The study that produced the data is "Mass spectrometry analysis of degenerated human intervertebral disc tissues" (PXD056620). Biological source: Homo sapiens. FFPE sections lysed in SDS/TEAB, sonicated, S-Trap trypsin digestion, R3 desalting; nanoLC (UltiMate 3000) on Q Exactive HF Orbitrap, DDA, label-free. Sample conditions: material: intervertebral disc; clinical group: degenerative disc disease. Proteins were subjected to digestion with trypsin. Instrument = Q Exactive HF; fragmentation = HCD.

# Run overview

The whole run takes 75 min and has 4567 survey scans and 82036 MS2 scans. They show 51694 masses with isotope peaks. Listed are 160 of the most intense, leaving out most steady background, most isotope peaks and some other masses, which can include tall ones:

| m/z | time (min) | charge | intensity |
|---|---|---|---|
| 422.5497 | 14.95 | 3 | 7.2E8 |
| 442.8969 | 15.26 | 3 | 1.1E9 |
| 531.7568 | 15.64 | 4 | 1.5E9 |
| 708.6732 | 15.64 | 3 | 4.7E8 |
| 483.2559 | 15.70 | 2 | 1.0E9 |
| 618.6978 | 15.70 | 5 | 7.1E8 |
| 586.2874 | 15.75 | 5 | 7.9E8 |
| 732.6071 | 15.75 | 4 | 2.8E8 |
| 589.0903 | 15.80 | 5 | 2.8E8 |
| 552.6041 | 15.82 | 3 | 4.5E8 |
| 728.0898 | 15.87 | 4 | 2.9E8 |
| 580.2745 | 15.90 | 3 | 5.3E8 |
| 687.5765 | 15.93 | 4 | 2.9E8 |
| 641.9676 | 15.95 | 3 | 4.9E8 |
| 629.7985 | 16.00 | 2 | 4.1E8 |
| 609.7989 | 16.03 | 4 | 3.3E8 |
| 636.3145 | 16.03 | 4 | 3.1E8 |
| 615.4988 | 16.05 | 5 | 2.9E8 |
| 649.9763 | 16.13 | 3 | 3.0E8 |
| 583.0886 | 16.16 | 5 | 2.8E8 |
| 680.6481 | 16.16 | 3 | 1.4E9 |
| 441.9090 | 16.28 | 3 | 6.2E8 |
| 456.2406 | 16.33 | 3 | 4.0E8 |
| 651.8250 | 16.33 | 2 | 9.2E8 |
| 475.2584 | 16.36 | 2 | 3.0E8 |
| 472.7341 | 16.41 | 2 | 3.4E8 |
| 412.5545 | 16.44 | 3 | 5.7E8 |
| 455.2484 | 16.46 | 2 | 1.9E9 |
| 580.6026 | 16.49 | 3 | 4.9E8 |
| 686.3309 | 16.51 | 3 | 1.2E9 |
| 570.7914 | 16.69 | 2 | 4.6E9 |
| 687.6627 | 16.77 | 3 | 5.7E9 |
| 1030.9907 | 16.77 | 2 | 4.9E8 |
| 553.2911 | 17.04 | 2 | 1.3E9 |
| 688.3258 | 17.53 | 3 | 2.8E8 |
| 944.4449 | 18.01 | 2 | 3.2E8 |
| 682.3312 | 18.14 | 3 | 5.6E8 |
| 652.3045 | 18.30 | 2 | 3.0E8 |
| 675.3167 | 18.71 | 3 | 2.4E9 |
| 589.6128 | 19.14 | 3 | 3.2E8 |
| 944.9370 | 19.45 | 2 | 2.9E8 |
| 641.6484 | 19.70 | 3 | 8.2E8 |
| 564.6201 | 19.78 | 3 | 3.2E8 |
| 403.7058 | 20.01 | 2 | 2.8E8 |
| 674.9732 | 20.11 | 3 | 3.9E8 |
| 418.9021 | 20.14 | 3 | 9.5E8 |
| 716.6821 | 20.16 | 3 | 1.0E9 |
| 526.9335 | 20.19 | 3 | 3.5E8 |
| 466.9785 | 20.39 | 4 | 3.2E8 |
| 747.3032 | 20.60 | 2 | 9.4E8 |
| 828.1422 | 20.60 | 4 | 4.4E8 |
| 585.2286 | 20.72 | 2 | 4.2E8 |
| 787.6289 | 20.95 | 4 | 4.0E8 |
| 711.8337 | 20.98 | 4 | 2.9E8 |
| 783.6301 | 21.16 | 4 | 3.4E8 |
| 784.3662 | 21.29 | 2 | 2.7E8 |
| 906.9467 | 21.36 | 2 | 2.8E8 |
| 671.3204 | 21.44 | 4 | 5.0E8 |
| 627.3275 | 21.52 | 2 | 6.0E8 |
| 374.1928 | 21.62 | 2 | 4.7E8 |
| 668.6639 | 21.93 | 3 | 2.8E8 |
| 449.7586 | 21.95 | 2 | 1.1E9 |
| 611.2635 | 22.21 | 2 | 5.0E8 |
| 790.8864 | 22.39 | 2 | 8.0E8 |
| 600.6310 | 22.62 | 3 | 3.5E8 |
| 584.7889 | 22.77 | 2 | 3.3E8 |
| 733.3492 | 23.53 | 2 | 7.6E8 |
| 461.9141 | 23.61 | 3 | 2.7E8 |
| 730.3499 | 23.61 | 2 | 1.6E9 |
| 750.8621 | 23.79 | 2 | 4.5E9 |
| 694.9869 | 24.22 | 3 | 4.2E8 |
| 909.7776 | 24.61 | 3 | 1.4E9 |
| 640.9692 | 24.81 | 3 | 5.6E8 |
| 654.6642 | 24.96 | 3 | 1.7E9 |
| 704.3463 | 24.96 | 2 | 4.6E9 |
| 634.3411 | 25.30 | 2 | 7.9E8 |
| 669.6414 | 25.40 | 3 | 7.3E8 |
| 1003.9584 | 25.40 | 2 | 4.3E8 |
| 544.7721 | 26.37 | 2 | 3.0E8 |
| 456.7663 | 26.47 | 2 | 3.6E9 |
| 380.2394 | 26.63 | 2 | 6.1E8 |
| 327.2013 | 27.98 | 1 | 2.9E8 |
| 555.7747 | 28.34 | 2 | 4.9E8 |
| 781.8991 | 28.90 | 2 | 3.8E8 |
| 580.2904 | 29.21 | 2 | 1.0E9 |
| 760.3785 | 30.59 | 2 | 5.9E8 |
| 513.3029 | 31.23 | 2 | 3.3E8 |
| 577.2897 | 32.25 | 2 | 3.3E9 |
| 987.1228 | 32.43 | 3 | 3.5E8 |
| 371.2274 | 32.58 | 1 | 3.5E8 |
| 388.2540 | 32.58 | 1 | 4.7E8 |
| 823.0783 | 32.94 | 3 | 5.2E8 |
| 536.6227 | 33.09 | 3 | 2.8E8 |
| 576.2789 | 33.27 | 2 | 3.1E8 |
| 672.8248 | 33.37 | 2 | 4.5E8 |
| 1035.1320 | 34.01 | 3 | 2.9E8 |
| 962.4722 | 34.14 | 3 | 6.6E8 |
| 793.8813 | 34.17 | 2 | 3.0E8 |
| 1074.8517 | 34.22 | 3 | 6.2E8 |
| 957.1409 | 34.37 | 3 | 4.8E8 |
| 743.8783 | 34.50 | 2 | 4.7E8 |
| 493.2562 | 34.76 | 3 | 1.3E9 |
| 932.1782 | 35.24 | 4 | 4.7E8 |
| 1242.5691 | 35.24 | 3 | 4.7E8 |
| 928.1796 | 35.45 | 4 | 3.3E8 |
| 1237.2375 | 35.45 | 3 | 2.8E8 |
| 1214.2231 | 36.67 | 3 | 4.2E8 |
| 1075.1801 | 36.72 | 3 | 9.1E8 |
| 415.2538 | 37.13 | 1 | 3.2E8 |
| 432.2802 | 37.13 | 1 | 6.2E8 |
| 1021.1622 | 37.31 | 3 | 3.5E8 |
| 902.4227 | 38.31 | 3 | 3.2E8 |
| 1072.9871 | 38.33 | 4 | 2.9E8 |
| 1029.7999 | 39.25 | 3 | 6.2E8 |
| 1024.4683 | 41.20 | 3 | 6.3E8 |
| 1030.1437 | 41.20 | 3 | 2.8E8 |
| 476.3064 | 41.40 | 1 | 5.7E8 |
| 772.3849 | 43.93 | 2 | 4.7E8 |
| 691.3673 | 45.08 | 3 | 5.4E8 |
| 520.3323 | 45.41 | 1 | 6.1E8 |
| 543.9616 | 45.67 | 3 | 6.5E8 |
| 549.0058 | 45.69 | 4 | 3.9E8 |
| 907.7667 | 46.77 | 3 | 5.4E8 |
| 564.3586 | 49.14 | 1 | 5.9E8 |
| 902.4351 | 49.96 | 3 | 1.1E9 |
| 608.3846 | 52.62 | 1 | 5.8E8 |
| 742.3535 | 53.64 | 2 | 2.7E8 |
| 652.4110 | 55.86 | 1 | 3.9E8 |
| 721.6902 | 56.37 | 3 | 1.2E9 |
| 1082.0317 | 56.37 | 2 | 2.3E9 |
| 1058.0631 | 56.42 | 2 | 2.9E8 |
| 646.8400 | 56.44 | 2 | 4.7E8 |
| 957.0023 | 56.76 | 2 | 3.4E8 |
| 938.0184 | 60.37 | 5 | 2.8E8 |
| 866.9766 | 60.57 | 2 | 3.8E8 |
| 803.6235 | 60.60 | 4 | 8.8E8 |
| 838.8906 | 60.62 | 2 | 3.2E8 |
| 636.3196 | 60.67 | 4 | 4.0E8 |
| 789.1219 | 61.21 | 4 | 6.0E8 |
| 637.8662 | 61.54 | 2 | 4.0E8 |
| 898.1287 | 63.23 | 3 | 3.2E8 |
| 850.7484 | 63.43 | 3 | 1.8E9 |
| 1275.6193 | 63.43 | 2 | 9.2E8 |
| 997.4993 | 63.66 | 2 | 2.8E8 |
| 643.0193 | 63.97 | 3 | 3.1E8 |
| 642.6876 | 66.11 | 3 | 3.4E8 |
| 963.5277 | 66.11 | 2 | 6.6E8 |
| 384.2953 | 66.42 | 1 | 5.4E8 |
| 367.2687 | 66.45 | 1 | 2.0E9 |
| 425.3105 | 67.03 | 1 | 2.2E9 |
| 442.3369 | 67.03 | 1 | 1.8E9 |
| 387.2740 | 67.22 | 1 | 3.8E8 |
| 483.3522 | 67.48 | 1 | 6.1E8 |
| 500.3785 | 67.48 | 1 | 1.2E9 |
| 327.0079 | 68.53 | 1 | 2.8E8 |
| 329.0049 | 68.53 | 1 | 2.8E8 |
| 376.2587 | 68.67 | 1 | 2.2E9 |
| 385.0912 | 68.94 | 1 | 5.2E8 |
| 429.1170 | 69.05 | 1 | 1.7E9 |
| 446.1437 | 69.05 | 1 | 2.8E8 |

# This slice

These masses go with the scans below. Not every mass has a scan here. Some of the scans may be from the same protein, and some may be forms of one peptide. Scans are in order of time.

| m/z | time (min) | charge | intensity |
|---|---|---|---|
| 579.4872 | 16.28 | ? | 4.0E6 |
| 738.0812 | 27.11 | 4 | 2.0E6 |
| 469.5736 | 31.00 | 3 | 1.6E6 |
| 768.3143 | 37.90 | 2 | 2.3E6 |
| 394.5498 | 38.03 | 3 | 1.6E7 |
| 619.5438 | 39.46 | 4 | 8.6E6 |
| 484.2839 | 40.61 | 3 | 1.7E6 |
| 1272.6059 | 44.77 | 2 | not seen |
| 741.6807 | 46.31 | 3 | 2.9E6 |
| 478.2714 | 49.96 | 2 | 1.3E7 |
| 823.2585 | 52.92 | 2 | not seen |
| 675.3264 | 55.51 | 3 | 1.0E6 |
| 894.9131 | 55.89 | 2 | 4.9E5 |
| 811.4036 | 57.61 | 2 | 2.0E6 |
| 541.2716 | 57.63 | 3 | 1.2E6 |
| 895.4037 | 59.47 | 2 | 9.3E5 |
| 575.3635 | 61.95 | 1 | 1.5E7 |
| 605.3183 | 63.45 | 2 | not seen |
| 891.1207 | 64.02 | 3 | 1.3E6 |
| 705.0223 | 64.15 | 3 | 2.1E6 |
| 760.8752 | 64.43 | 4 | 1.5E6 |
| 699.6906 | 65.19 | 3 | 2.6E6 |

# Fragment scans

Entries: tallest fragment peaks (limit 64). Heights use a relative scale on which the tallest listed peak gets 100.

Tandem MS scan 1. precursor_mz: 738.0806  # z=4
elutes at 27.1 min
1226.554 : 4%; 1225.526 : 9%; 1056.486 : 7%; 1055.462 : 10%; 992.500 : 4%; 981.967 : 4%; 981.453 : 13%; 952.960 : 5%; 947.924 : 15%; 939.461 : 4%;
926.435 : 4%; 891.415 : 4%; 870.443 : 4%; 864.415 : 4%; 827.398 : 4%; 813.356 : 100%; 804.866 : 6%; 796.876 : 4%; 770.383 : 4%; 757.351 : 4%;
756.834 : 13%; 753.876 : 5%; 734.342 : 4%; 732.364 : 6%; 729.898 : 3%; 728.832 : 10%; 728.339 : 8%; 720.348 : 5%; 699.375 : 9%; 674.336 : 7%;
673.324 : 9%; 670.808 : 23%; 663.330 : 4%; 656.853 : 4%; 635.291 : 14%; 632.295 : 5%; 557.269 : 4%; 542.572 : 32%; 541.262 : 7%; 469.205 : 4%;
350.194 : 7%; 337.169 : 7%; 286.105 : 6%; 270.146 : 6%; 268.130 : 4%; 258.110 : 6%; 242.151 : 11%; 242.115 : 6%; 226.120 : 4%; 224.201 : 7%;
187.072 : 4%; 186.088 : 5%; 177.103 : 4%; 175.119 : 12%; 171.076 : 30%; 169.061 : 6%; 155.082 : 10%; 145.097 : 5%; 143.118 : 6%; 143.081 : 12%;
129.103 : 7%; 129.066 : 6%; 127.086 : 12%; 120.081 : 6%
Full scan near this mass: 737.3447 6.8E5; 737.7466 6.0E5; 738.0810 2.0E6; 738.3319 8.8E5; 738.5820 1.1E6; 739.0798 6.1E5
Identified fragments:
y1	175.119
y10²⁺	541.262
y12²⁺	635.291
y13²⁺	670.808
y15²⁺	756.834
y16²⁺	813.356
y16³⁺	542.572
y18²⁺	891.415
y19²⁺	947.924
y19³⁺	632.295
b2	129.066
b3	258.110
b11	926.435
b12	1055.462
b14	1225.526
int(GP-CO)	127.086
int(P[+15.9949]G-CO)	143.081
int(GP)	155.082
int(GE-H2O)	169.061
int(P[+15.9949]G)	171.076
int(GE)	187.072
int(AGP)	226.120
int(GPS)	242.115
int(P[+15.9949]GV)	270.146
int(P[+15.9949]GD)	286.105
Sequence: AGELGEAGPSGEP[+15.9949]GVP[+15.9949]GDAGMP[+15.9949]GERGEAGHR
Probability: 0.40
Protein: Collagen alpha-3(IX) chain (COL9A3, Q14050), if the peptide is right

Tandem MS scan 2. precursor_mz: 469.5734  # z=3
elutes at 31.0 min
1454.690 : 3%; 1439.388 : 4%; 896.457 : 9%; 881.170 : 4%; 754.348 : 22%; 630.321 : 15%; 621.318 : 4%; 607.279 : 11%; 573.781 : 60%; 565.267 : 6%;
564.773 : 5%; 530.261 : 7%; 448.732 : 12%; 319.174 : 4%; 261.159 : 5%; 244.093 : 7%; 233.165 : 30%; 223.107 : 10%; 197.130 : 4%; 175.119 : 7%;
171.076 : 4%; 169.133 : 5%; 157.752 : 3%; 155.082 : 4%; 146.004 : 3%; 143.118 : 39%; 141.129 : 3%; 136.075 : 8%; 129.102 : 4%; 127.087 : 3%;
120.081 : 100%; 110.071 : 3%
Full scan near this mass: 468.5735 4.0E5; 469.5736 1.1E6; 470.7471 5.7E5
Identified fragments:
y1	175.119
y3	319.174
y6	607.279
y7	754.348
y8	896.457
y8²⁺	448.732
y9²⁺	530.261
y10²⁺	573.781
y11²⁺	630.321
b2	261.159
y10-NH3²⁺	565.267
y11-H2O²⁺	621.318
b10-NH3²⁺	564.773
a2	233.165
F immonium	120.081
Y immonium	136.075
Sequence: FLSYK[+14.0157]FSNSGSR
Probability: 0.90
Protein: Phospholipase A2, membrane associated (PLA2G2A, P14555)

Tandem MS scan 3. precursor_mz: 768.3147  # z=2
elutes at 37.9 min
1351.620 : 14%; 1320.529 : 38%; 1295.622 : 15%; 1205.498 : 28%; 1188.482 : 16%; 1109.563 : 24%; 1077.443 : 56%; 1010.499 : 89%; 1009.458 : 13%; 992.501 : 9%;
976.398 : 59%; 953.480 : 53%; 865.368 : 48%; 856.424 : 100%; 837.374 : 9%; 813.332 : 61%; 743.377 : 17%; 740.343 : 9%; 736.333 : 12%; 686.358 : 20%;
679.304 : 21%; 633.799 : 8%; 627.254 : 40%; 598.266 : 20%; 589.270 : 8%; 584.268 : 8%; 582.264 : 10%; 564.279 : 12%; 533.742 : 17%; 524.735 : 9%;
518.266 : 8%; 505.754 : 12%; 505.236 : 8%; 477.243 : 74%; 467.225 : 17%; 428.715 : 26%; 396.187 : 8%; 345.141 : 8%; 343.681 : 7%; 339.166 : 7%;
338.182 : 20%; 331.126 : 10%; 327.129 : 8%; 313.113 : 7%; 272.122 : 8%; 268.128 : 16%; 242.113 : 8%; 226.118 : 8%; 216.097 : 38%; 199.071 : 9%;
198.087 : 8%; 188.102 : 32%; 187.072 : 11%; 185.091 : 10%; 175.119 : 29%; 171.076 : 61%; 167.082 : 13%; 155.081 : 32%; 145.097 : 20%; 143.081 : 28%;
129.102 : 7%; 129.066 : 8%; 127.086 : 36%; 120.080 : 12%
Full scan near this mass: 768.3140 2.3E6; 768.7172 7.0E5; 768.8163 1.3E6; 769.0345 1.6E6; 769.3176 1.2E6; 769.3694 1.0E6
Identified fragments:
y1	175.119
y2	338.182
y3	467.225
y4	627.254
y5	813.332
y6	976.398
y7	1077.443
y8	1205.498
y9	1320.529
b2	216.097
b3	331.126
y8-NH3	1188.482
b2-H2O	198.087
b2-NH3	199.071
b3-H2O	313.113
a2	188.102
int(TDQ-H2O)	327.129
int(TDQ)	345.141
Sequence: NTDQTYWC[+57.0215]EYR
Probability: 0.99
Protein: Fibroblast growth factor-binding protein 2 (FGFBP2, Q9BYJ0)

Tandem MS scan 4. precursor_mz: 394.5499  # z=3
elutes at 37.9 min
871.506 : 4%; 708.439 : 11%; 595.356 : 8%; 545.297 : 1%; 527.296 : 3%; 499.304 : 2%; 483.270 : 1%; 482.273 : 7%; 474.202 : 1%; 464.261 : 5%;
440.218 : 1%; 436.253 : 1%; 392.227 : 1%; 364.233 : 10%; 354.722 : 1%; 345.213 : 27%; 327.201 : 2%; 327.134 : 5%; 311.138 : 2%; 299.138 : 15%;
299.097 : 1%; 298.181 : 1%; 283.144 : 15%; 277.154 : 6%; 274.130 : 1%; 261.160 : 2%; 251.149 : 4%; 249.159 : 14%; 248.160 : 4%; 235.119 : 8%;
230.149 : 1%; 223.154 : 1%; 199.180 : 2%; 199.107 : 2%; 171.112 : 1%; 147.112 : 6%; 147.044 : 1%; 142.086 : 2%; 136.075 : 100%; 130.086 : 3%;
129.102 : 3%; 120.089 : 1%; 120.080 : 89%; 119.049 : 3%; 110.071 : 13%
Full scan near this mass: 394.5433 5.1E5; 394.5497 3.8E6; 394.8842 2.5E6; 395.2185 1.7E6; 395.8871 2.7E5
Identified fragments:
y1	147.112
y2	248.160
y3	345.213
y4	482.273
y5	595.356
y5²⁺	298.181
y6	708.439
y6²⁺	354.722
y7	871.506
y7²⁺	436.253
b2	311.138
b3	474.202
y1-H2O	129.102
y1-NH3	130.086
y2-H2O	230.149
y3-H2O	327.201
y4-H2O	464.261
a2	283.144
int(PT-CO)	171.112
int(PT)	199.107
int(IH-CO)	223.154
int(HP)	235.119
int(YL-CO)	249.159
int(IH)	251.149
int(YL)	277.154
int(YY-CO)	299.138
int(YY)	327.134
int(LIH)	364.233
int(YYL)	440.218
int(YLIH)	527.296
H immonium	110.071
F immonium	120.080
Y immonium	136.075
Sequence: FYYLIHPTK
Probability: 0.99
Protein: Hyaluronan and proteoglycan link protein 1 (HAPLN1, P10915)

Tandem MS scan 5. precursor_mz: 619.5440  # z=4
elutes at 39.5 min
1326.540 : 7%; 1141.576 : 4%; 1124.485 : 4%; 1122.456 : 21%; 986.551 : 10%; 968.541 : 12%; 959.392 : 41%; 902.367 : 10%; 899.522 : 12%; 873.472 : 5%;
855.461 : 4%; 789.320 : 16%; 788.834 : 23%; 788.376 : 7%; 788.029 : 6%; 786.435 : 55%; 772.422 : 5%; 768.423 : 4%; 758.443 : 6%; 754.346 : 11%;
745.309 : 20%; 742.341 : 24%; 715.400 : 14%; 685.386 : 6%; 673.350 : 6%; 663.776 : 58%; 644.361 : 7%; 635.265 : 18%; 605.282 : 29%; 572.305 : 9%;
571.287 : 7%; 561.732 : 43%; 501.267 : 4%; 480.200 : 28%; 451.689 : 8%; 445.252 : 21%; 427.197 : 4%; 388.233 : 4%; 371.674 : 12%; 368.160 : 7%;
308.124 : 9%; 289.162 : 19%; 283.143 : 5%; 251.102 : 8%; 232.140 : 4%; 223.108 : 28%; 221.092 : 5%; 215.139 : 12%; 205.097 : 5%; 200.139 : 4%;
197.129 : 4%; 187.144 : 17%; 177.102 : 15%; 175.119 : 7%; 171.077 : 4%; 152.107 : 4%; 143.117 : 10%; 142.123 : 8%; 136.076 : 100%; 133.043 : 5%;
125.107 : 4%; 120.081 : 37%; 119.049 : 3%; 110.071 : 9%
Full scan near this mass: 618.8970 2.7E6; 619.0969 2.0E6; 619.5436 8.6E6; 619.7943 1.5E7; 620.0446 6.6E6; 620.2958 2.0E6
Identified fragments:
y1	175.119
y2	232.140
y3	289.162
y4	388.233
y5	445.252
y6	605.282
y7	742.341
y7²⁺	371.674
y8	902.367
y8²⁺	451.689
y9	959.392
y9²⁺	480.200
y10	1122.456
y10²⁺	561.732
y11²⁺	635.265
y12	1326.540
y12²⁺	663.776
y13²⁺	745.309
y21³⁺	754.346
y22³⁺	788.029
b2	215.139
b6	644.361
b7	715.400
b8	786.435
b9	899.522
b10	986.551
b2-H2O	197.129
b8-H2O	768.423
b10-H2O	968.541
a2	187.144
a8	758.443
int(GF-CO)	177.102
int(GK[+14.0157])	200.139
int(GF)	205.097
int(YG)	221.092
int(SY-CO)	223.108
int(SY)	251.102
int(SYG)	308.124
int(YGF)	368.160
H immonium	110.071
F immonium	120.081
C(cam) immonium	133.043
Y immonium	136.076
Sequence: LTTGK[+14.0157]EAALSYGFYGC[+57.0215]HC[+57.0215]GVGGR
Probability: 0.75
Not ruled out: LTTGKE[+14.0157]AALSYGFYGC[+57.0215]HC[+57.0215]GVGGR, 0.10
The peaks do not settle the modification site.
Protein: Phospholipase A2, membrane associated (PLA2G2A, P14555)

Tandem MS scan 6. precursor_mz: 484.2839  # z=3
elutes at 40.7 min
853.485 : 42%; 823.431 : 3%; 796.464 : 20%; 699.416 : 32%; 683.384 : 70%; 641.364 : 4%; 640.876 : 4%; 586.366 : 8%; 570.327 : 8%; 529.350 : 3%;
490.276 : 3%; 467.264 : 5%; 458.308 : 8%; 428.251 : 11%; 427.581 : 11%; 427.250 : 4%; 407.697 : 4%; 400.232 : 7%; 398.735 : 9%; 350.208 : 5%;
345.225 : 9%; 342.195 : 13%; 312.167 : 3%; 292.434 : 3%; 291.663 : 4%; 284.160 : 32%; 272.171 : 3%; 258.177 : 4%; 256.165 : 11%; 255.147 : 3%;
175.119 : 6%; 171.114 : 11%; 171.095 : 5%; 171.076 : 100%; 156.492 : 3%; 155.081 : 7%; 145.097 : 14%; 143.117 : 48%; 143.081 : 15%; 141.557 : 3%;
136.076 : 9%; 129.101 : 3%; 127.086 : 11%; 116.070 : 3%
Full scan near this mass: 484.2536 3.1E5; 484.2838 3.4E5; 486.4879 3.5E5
Identified fragments: no ion series assigned
Sequence: no peptide assigned

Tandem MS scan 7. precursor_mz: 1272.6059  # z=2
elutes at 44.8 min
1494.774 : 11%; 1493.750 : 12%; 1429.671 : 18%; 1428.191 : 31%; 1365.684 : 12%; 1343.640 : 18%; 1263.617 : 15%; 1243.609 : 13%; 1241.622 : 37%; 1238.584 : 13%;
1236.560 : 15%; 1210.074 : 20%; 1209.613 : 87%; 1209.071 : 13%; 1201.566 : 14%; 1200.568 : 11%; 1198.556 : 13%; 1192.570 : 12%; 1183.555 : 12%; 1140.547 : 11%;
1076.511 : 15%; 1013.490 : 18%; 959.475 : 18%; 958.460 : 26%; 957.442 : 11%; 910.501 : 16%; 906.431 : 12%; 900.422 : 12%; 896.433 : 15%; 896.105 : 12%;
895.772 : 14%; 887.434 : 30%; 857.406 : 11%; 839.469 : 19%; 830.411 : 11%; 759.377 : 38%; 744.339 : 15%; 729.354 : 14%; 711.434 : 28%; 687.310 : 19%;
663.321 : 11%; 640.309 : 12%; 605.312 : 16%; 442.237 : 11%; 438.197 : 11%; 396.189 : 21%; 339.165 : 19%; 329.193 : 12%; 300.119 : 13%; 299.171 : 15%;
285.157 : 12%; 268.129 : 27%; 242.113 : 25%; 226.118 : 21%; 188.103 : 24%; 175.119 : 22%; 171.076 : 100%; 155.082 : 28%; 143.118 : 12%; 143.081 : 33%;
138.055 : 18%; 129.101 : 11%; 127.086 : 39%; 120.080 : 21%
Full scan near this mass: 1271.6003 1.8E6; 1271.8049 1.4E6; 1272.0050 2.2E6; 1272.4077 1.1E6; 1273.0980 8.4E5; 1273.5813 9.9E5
Identified fragments: no ion series assigned
Sequence: unassigned

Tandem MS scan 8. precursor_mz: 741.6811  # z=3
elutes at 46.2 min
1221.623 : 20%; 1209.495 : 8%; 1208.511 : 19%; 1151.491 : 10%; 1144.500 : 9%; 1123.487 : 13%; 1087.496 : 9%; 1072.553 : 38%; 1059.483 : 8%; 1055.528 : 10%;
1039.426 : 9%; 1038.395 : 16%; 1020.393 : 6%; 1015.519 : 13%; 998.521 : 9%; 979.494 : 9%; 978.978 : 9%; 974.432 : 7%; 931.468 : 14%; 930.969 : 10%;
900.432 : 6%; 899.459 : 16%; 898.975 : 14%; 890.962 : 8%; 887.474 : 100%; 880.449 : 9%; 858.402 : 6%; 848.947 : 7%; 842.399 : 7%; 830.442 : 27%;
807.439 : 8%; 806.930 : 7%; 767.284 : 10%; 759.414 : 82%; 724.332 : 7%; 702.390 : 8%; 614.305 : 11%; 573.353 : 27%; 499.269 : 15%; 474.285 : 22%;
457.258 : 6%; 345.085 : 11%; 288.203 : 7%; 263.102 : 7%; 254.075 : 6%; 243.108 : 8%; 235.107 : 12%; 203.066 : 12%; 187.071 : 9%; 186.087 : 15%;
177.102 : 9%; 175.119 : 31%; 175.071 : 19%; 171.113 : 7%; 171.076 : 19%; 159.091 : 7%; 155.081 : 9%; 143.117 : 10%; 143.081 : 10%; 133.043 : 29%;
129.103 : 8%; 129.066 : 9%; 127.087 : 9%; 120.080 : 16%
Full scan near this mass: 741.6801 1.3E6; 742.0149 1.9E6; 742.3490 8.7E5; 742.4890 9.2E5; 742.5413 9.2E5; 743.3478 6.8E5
Identified fragments:
y1	175.119
y2	288.203
y3	474.285
y4	573.353
y5	702.390
y6	759.414
y7	830.442
y8	887.474
y9	1015.519
y10	1072.553
y15²⁺	806.930
y16²⁺	880.449
y17²⁺	930.969
b2	203.066
b6	767.284
b9	1038.395
b10	1151.491
b11	1208.511
y3-NH3	457.258
y9-NH3	998.521
y9-H2O²⁺	499.269
y10-NH3	1055.528
y17-CH4SO²⁺	898.975
b3-H2O	345.085
b9-H2O	1020.393
b11-CH4SO	1144.500
a2	175.071
a10	1123.487
int(GA)	129.066
int(LG-CO)	143.117
int(LG)	171.113
int(GQ)	186.087
int(GE)	187.071
int(GQG)	243.108
C(cam) immonium	133.043
W immonium	159.091
y17²⁺ M+1	931.468
Sequence: DSC[+57.0215]TM[+15.9949]RPSSLGQGAGEVWLR
Probability: 0.99
Protein: Fibroblast growth factor-binding protein 2 (FGFBP2, Q9BYJ0)

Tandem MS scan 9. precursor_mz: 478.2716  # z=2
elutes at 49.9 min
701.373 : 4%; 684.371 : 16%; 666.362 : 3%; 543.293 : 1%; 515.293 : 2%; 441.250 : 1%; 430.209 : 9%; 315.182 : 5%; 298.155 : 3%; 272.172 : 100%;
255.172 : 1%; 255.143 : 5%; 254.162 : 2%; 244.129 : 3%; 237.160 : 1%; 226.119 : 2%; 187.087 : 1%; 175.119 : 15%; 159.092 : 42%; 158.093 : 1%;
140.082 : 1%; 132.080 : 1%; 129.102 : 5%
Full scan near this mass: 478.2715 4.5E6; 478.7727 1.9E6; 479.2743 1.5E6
Identified fragments:
y1	175.119
y2	272.172
b6	684.371
y1-NH3	158.093
y2-H2O	254.162
y2-NH3	255.143
b6-H2O	666.362
W immonium	159.092
Sequence: LWSSPLPR
Probability: 0.70
Protein: CUB and sushi domain-containing protein 2 (CSMD2, Q7Z408), if the peptide is right

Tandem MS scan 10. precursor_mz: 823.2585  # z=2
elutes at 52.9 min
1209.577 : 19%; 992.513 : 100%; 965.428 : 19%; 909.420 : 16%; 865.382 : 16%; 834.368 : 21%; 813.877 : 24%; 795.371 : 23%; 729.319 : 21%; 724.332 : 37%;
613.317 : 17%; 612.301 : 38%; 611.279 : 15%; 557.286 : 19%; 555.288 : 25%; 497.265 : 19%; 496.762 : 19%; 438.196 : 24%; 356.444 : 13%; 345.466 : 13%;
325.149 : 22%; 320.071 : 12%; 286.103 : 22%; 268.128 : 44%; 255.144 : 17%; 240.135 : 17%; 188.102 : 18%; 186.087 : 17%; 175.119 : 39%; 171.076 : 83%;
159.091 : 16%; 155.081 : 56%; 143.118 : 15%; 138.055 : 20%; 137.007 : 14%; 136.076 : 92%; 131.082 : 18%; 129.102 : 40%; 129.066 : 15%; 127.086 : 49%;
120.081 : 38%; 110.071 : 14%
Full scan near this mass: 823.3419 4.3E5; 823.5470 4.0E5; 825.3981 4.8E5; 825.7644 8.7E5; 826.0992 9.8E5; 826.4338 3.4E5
Identified fragments: no ion series assigned
Sequence: unassigned

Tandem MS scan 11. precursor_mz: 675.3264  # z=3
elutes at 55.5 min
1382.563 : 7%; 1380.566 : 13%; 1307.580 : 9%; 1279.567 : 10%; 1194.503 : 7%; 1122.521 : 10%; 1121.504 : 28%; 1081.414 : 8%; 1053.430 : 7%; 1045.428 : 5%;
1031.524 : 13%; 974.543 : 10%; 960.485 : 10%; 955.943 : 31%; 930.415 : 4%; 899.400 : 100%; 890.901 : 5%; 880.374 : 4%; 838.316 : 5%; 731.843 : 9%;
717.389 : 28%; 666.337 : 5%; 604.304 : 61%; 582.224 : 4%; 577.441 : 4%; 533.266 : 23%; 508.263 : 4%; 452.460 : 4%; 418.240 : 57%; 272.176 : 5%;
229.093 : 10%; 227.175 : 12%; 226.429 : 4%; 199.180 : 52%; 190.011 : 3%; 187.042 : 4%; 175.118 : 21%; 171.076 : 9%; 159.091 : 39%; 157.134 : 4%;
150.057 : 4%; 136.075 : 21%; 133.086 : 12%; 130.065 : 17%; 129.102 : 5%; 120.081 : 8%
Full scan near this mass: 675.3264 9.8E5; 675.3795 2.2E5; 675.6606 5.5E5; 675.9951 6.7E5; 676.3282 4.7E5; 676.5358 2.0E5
Identified fragments:
y1	175.118
y4	418.240
y5	533.266
y6	604.304
y7	717.389
y9	960.485
y10	1031.524
y13²⁺	731.843
y16²⁺	899.400
y17²⁺	955.943
b2	227.175
b10	1121.504
b11	1307.580
a2	199.180
Y immonium	136.075
W immonium	159.091
Sequence: ILGYDRC[+57.0215]DAGWLADGSVR
Probability: 0.99
Protein: Hyaluronan and proteoglycan link protein 1 (HAPLN1, P10915)

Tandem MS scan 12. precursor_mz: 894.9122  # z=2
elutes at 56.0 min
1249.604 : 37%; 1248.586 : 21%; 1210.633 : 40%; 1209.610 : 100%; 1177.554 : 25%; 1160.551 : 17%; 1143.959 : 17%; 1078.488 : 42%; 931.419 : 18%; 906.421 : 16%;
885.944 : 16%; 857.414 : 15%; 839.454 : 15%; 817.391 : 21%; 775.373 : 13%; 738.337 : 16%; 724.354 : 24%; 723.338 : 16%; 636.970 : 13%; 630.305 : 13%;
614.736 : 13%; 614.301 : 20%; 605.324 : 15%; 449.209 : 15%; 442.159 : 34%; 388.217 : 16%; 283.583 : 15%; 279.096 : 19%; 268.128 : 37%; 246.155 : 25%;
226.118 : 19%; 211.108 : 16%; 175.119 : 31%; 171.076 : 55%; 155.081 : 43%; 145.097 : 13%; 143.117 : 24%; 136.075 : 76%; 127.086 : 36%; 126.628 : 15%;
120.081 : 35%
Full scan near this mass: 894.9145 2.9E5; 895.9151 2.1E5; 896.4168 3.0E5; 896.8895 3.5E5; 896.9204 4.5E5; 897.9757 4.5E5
Identified fragments:
y1	175.119
y2	246.155
y9	931.419
y10	1078.488
y11	1177.554
y12	1248.586
b2	279.096
b3	442.159
F immonium	120.081
Y immonium	136.075
Sequence: YDYVAVFNGGEVNDAR
Probability: 0.99
Protein: Procollagen C-endopeptidase enhancer 2 (PCOLCE2, Q9UKZ9)

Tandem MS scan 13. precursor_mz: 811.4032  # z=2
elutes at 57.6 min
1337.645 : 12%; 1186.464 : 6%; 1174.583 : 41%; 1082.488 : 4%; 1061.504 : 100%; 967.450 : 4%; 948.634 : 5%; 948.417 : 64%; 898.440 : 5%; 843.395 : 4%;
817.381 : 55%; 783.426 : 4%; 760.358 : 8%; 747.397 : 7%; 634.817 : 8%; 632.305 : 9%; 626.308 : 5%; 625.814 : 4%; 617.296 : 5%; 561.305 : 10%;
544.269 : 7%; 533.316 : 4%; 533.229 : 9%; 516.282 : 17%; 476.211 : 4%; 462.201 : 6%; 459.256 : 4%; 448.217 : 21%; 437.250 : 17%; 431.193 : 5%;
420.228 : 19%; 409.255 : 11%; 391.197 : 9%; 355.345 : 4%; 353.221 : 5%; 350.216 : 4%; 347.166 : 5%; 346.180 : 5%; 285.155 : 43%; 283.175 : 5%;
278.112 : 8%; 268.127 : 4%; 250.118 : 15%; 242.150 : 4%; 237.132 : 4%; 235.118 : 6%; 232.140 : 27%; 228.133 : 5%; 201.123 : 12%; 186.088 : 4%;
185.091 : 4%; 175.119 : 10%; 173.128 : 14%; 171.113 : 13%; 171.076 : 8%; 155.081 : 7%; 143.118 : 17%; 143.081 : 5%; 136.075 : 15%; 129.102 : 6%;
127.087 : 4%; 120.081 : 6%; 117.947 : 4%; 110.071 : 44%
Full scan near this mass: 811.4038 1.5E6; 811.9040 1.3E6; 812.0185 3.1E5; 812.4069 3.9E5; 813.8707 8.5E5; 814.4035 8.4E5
Identified fragments:
y1	175.119
y2	232.140
y3	347.166
y4	476.211
y5	533.229
y6	632.305
y7	760.358
y8	817.381
y9	948.417
y10	1061.504
y11	1174.583
y12	1337.645
b2	171.113
b3	285.155
b4	448.217
b5	561.305
b3-NH3	268.127
b4-NH3	431.193
b5-NH3	544.269
a2	143.118
int(GQ)	186.088
int(LN)	228.133
int(NY-CO)	250.118
int(NY)	278.112
int(LNY)	391.197
Y immonium	136.075
Sequence: GLNYIIMGQVGEDGR
Probability: 0.99
Protein: Procollagen C-endopeptidase enhancer 2 (PCOLCE2, Q9UKZ9)

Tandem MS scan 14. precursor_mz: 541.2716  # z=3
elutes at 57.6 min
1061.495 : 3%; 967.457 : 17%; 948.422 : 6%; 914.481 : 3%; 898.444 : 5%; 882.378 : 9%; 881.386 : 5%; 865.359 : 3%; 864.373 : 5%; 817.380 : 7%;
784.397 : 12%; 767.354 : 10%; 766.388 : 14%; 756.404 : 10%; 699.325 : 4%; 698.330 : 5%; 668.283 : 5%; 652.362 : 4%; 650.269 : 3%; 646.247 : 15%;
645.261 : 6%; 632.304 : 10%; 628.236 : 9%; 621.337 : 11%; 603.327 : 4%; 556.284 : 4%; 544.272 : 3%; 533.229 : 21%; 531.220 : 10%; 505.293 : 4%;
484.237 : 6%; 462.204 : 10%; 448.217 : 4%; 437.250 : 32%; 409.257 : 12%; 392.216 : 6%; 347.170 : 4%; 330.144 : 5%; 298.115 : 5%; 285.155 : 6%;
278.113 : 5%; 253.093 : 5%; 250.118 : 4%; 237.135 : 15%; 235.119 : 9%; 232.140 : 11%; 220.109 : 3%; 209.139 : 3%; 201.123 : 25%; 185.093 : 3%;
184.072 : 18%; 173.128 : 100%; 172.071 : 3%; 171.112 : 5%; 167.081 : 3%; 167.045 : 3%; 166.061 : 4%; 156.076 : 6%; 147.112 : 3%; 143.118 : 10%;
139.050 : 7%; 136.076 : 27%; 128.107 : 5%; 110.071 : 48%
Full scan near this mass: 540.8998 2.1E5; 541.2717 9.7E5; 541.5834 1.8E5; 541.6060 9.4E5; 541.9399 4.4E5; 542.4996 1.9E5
Same neutral mass as scan 13, in a different charge state and at about the same time. Shared peaks include that scan's b4, y2, y3, y5, y6, y8, y9 and y10.
Identified fragments:
y2	232.140
y3	347.170
y5	533.229
y6	632.304
y8	817.380
y9	948.422
y10	1061.495
b2	171.112
b3	285.155
b4	448.217
y3-NH3	330.144
b5-NH3	544.272
a2	143.118
Y immonium	136.076
Sequence: GLNYIIMGQVGEDGR
Probability: 0.99
Protein: Procollagen C-endopeptidase enhancer 2 (PCOLCE2, Q9UKZ9)

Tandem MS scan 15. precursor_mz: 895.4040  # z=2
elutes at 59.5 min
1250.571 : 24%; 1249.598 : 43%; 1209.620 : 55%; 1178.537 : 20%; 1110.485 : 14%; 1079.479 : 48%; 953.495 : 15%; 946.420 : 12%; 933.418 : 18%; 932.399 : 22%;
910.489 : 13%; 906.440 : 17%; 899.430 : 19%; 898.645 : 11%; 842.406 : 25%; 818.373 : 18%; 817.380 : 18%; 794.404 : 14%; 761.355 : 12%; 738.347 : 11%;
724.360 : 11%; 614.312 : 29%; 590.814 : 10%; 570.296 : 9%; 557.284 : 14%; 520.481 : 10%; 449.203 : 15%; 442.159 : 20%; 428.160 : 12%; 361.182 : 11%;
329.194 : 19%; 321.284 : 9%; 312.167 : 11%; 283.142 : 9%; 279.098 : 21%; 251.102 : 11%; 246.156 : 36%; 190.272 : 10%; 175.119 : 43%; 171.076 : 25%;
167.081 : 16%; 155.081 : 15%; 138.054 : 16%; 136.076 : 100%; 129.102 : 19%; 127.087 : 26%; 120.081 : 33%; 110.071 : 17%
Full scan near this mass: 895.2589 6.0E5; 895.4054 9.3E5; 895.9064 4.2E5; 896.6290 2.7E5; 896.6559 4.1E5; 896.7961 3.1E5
Compared with scan 12, this peptide measures about 0.98 Da heavier. Shared peaks include that scan's b2, b3, y1 and y2. Shifted by that mass: that scan's y9 to 932.399, y10 to 1079.479, y11 to 1178.537, y12 to 1249.598.
Identified fragments:
y1	175.119
y2	246.156
y3	361.182
y8	817.380
y9	932.399
y10	1079.479
y11	1178.537
y12	1249.598
b2	279.098
b3	442.159
a2	251.102
int(DYVA)	449.203
F immonium	120.081
Y immonium	136.076
Sequence: YDYVAVFN[+0.9840]GGEVNDAR
Probability: 0.90
Not ruled out: YDYVAVFNGGEVN[+0.9840]DAR, 0.05
The peaks do not settle the modification site.
Protein: Procollagen C-endopeptidase enhancer 2 (PCOLCE2, Q9UKZ9)

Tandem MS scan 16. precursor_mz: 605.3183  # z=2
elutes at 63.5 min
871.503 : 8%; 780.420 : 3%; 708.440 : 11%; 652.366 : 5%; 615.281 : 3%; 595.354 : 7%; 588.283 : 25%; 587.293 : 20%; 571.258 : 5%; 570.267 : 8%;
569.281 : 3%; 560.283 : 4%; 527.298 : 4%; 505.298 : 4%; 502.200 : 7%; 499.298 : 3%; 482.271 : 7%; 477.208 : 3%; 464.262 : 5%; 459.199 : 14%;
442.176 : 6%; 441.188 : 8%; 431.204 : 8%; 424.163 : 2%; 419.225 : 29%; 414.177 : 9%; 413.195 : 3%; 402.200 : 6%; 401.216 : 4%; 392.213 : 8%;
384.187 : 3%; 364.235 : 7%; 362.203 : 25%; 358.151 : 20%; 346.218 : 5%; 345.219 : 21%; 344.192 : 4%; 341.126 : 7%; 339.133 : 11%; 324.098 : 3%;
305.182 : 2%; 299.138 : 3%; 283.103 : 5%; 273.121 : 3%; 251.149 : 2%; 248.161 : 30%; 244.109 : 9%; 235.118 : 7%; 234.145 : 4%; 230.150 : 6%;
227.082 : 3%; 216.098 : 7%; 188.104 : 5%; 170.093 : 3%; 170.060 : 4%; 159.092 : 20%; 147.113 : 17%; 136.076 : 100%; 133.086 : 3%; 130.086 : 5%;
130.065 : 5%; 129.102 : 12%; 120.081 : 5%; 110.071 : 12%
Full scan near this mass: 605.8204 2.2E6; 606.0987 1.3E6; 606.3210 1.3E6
Compared with scan 4, the neutral mass is about 27.99 Da heavier. Shared peaks include scan 4's y1, y2, y3, y4, y5, y6 and y7. Shifted by that mass: that scan's b2 to 339.133, b3 to 502.200.
Identified fragments:
y1	147.113
y2	248.161
y3	345.219
y4	482.271
y5	595.354
y6	708.440
y7	871.503
b2	339.133
b3	502.200
b4	615.281
y1-H2O	129.102
y1-NH3	130.086
y2-H2O	230.150
y4-H2O	464.262
int(HP)	235.118
int(IH)	251.149
int(LIH)	364.235
int(YLIH)	527.298
H immonium	110.071
F immonium	120.081
Y immonium	136.076
Sequence: [+27.9949]-FYYLIHPTK
Probability: 0.85
Protein: Hyaluronan and proteoglycan link protein 1 (HAPLN1, P10915)

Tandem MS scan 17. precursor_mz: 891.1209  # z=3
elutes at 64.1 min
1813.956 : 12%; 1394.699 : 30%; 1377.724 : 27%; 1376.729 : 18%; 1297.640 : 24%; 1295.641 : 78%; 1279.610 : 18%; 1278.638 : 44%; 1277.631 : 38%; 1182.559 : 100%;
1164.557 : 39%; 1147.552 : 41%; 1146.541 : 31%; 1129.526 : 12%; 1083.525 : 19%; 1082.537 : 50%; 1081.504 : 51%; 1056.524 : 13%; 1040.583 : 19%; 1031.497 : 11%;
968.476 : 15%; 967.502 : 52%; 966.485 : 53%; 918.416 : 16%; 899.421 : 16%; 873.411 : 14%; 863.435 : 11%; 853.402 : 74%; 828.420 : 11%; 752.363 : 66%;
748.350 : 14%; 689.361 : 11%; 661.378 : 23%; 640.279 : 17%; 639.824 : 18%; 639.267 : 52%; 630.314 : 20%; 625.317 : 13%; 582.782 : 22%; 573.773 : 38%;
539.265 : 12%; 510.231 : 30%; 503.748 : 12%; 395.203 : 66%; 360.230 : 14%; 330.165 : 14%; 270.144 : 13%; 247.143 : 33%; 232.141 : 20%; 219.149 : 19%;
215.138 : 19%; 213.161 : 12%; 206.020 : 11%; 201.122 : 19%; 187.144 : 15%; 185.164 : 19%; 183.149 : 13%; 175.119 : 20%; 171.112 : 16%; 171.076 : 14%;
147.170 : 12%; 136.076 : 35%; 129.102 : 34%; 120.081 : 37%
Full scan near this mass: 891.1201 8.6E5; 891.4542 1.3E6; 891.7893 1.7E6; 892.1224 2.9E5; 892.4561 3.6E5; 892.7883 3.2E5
Identified fragments:
y1	175.119
y2	232.141
y3	395.203
y4	510.231
y5	639.267
y6	752.363
y7	853.402
y8	966.485
y9	1081.504
y10	1182.559
y11	1295.641
y12	1394.699
b2	247.143
b3	360.230
b10²⁺	503.748
b11²⁺	539.265
b12	1164.557
b12²⁺	582.782
b13	1277.631
b14	1376.729
y11-NH3	1278.638
y11-NH3²⁺	639.824
y12-NH3²⁺	689.361
y21-H2O²⁺	1083.525
y22-H2O²⁺	1147.552
b12-H2O	1146.541
b12-H2O²⁺	573.773
b13-H2O²⁺	630.314
a2	219.149
int(LV-CO)	185.164
int(IT-CO)	187.144
int(SL)	201.122
int(LV)	213.161
int(IT)	215.138
int(ITD)	330.165
F immonium	120.081
Y immonium	136.076
b14 M+1	1377.724
Sequence: VFLKGGSDSDASLVITDLTLEDYGR
Probability: 0.99
Protein: Hyaluronan and proteoglycan link protein 1 (HAPLN1, P10915)

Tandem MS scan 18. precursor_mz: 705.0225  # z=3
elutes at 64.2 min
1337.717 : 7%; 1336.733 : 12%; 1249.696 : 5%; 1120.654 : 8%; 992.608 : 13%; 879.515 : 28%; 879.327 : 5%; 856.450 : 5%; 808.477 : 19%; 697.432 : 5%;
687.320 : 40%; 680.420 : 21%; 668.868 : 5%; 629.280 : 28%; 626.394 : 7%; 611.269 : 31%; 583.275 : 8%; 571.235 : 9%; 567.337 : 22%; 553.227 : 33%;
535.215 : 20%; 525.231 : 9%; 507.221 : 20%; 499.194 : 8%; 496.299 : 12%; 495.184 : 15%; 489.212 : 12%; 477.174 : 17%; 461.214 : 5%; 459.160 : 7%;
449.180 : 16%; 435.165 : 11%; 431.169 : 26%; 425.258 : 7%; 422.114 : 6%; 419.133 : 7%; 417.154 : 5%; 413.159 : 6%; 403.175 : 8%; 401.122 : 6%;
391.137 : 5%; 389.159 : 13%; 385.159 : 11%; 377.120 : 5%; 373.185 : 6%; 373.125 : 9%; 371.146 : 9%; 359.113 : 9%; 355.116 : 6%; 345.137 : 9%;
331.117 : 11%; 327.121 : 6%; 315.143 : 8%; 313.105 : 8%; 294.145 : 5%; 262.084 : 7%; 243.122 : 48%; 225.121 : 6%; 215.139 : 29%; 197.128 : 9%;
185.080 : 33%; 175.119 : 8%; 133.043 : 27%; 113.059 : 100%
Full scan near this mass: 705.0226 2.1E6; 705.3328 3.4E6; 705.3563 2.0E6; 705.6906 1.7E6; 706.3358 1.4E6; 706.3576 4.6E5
Identified fragments:
y1	175.119
y3	425.258
y4	496.299
y5	567.337
y6	680.420
y7	808.477
y8	879.515
y9	992.608
y10	1120.654
y11	1249.696
y12	1336.733
y12²⁺	668.868
b2-H2O	225.121
b5-H2O	499.194
a2	215.139
int(GGM[+15.9949])	262.084
int(C[+57.0215]GGM[+15.9949])	422.114
C(cam) immonium	133.043
Sequence: ELC[+57.0215]GGM[+15.9949]ISEQIAQLAAHLR
Probability: 0.99
Protein: Collagen alpha-3(IX) chain (COL9A3, Q14050)

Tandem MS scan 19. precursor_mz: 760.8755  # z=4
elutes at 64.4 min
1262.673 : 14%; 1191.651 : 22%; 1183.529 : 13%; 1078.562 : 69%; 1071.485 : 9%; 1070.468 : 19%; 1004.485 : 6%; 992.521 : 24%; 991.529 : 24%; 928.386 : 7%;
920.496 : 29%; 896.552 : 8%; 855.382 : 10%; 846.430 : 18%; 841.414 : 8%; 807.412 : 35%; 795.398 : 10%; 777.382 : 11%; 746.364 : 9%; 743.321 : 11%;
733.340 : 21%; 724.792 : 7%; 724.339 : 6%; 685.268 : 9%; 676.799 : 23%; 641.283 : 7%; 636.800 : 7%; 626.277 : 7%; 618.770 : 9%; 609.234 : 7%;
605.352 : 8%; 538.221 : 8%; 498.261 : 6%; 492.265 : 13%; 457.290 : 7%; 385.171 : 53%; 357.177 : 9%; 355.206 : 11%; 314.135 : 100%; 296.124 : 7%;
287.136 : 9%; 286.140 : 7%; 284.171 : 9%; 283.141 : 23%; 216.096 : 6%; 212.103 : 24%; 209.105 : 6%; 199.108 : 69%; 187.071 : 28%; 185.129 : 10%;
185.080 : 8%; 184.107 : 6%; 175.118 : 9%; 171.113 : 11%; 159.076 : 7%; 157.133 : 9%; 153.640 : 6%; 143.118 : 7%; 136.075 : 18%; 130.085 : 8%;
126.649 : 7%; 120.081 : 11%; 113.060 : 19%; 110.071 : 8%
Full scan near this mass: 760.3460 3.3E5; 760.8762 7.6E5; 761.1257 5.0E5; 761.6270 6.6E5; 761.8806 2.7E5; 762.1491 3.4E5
Identified fragments:
y2	284.171
y3	355.206
y4	492.265
y5	605.352
y7	807.412
y8	920.496
y9	991.529
y10	1078.562
y11	1191.651
y12	1262.673
b2	199.108
b3	314.135
b4	385.171
b5	498.261
y1-NH3	130.085
b3-H2O	296.124
a2	171.113
a3	286.140
a4	357.177
int(AL-CO)	157.133
int(SA)	159.076
int(PN-CO)	184.107
int(AL)	185.129
int(AD)	187.071
int(AH)	209.105
int(PN)	212.103
int(TN)	216.096
int(PNA)	283.141
int(TNA)	287.136
H immonium	110.071
Sequence: [+27.9949]-VADALTNAVAHVDDM[+15.9949]PNALSALSDLHAHK
Probability: 0.55
Not ruled out: [+27.9949]-VADALTNAVAHVDDMP[+15.9949]NALSALSDLHAHK, 0.35
The peaks do not settle the modification site.
Protein: Hemoglobin subunit alpha (HBA1, P69905) (or a close relative)

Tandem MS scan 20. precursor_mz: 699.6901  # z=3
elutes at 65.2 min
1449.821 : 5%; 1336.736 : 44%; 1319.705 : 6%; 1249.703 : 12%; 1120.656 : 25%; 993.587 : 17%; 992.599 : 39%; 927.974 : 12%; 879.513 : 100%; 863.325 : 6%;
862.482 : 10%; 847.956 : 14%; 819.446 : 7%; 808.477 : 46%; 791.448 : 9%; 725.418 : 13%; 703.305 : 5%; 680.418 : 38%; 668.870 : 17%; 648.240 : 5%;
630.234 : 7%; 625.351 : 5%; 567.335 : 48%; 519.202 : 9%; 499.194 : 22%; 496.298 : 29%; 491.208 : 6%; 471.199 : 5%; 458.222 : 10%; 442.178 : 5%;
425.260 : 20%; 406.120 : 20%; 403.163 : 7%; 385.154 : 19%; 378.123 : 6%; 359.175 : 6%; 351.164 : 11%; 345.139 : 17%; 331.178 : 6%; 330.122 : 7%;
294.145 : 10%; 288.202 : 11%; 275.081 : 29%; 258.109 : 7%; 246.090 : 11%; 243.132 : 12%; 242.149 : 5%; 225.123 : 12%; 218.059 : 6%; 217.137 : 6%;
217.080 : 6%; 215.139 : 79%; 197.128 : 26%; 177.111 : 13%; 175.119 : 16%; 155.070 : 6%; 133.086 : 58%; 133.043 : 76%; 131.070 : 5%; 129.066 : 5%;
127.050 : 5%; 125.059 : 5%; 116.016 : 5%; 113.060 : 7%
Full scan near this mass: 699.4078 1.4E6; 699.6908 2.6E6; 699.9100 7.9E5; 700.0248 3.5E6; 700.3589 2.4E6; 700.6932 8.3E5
Compared with scan 18, this peptide measures about 16.00 Da lighter. The peaks in common include that scan's y6, y7, y8, y9, y10, y11, y12 and y12²⁺.
Identified fragments:
y1	175.119
y2	288.202
y3	425.260
y4	496.298
y5	567.335
y6	680.418
y7	808.477
y8	879.513
y9	992.599
y10	1120.656
y11	1249.703
y11²⁺	625.351
y12	1336.736
y12²⁺	668.870
y13	1449.821
y13²⁺	725.418
y15²⁺	819.446
y16²⁺	847.956
y17²⁺	927.974
b2	243.132
b3	403.163
b6	648.240
y7-NH3	791.448
y8-NH3	862.482
y12-NH3	1319.705
b2-H2O	225.123
b3-H2O	385.154
b4-H2O	442.178
b5-H2O	499.194
b6-H2O	630.234
a2	215.139
int(SE)	217.080
int(C[+57.0215]G)	218.059
int(QI)	242.149
int(GGM)	246.090
int(EQ)	258.109
int(C[+57.0215]GG)	275.081
int(SEQ)	345.139
int(GGMI)	359.175
int(C[+57.0215]GGM)	406.120
int(ISEQ)	458.222
C(cam) immonium	133.043
Sequence: ELC[+57.0215]GGMISEQIAQLAAHLR
Probability: 0.99
Protein: Collagen alpha-3(IX) chain (COL9A3, Q14050)

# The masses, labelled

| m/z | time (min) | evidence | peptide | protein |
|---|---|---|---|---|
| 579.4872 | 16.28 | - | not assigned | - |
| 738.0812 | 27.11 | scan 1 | AGELGEAGPSGEP[+15.9949]GVP[+15.9949]GDAGMP[+15.9949]GERGEAGHR (only a guess) | COL9A3, if the peptide is right |
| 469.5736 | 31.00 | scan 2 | FLSYK[+14.0157]FSNSGSR | PLA2G2A |
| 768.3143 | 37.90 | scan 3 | NTDQTYWC[+57.0215]EYR | FGFBP2 |
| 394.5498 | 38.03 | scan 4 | FYYLIHPTK | HAPLN1 |
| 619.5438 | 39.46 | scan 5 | LTTGK[+14.0157]EAALSYGFYGC[+57.0215]HC[+57.0215]GVGGR (site uncertain) | PLA2G2A |
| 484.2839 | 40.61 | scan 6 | not assigned | - |
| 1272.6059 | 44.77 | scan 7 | not assigned | - |
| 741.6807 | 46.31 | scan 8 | DSC[+57.0215]TM[+15.9949]RPSSLGQGAGEVWLR | FGFBP2 |
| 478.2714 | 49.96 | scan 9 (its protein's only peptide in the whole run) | LWSSPLPR (uncertain) | CSMD2, if the peptide is right (rests on one peptide) |
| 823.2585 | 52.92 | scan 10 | not assigned | - |
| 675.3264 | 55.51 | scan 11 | ILGYDRC[+57.0215]DAGWLADGSVR | HAPLN1 |
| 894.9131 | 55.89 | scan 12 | YDYVAVFNGGEVNDAR | PCOLCE2 |
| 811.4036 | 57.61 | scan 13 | GLNYIIMGQVGEDGR | PCOLCE2 |
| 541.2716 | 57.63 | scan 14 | GLNYIIMGQVGEDGR | PCOLCE2 |
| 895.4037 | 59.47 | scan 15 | YDYVAVFN[+0.9840]GGEVNDAR (site uncertain) | PCOLCE2 |
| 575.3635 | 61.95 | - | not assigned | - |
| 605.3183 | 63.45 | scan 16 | [+27.9949]-FYYLIHPTK | HAPLN1 |
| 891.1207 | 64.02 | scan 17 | VFLKGGSDSDASLVITDLTLEDYGR | HAPLN1 |
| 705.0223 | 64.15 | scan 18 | ELC[+57.0215]GGM[+15.9949]ISEQIAQLAAHLR | COL9A3 |
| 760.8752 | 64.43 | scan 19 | [+27.9949]-VADALTNAVAHVDDM[+15.9949]PNALSALSDLHAHK (site uncertain) | HBA1 (or a close relative) |
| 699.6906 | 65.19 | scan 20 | ELC[+57.0215]GGMISEQIAQLAAHLR | COL9A3 |

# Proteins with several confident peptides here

- Scans 2 and 5: 2 peptides of Phospholipase A2, membrane associated (PLA2G2A, P14555). These scans cover residues 31-53 and 83-94 of its 144 residues.
- Scans 3 and 8: 2 peptides of Fibroblast growth factor-binding protein 2 (FGFBP2, Q9BYJ0). These scans cover residues 41-60 and 65-75 of its 223 residues.
- Scans 4, 11, 16 and 17: 3 peptides of Hyaluronan and proteoglycan link protein 1 (HAPLN1, P10915). These scans cover residues 112-136, 261-269 and 298-315 of its 354 residues.
- Scans 12, 13, 14 and 15: 2 peptides of Procollagen C-endopeptidase enhancer 2 (PCOLCE2, Q9UKZ9). These scans cover residues 210-225 and 373-387 of its 415 residues.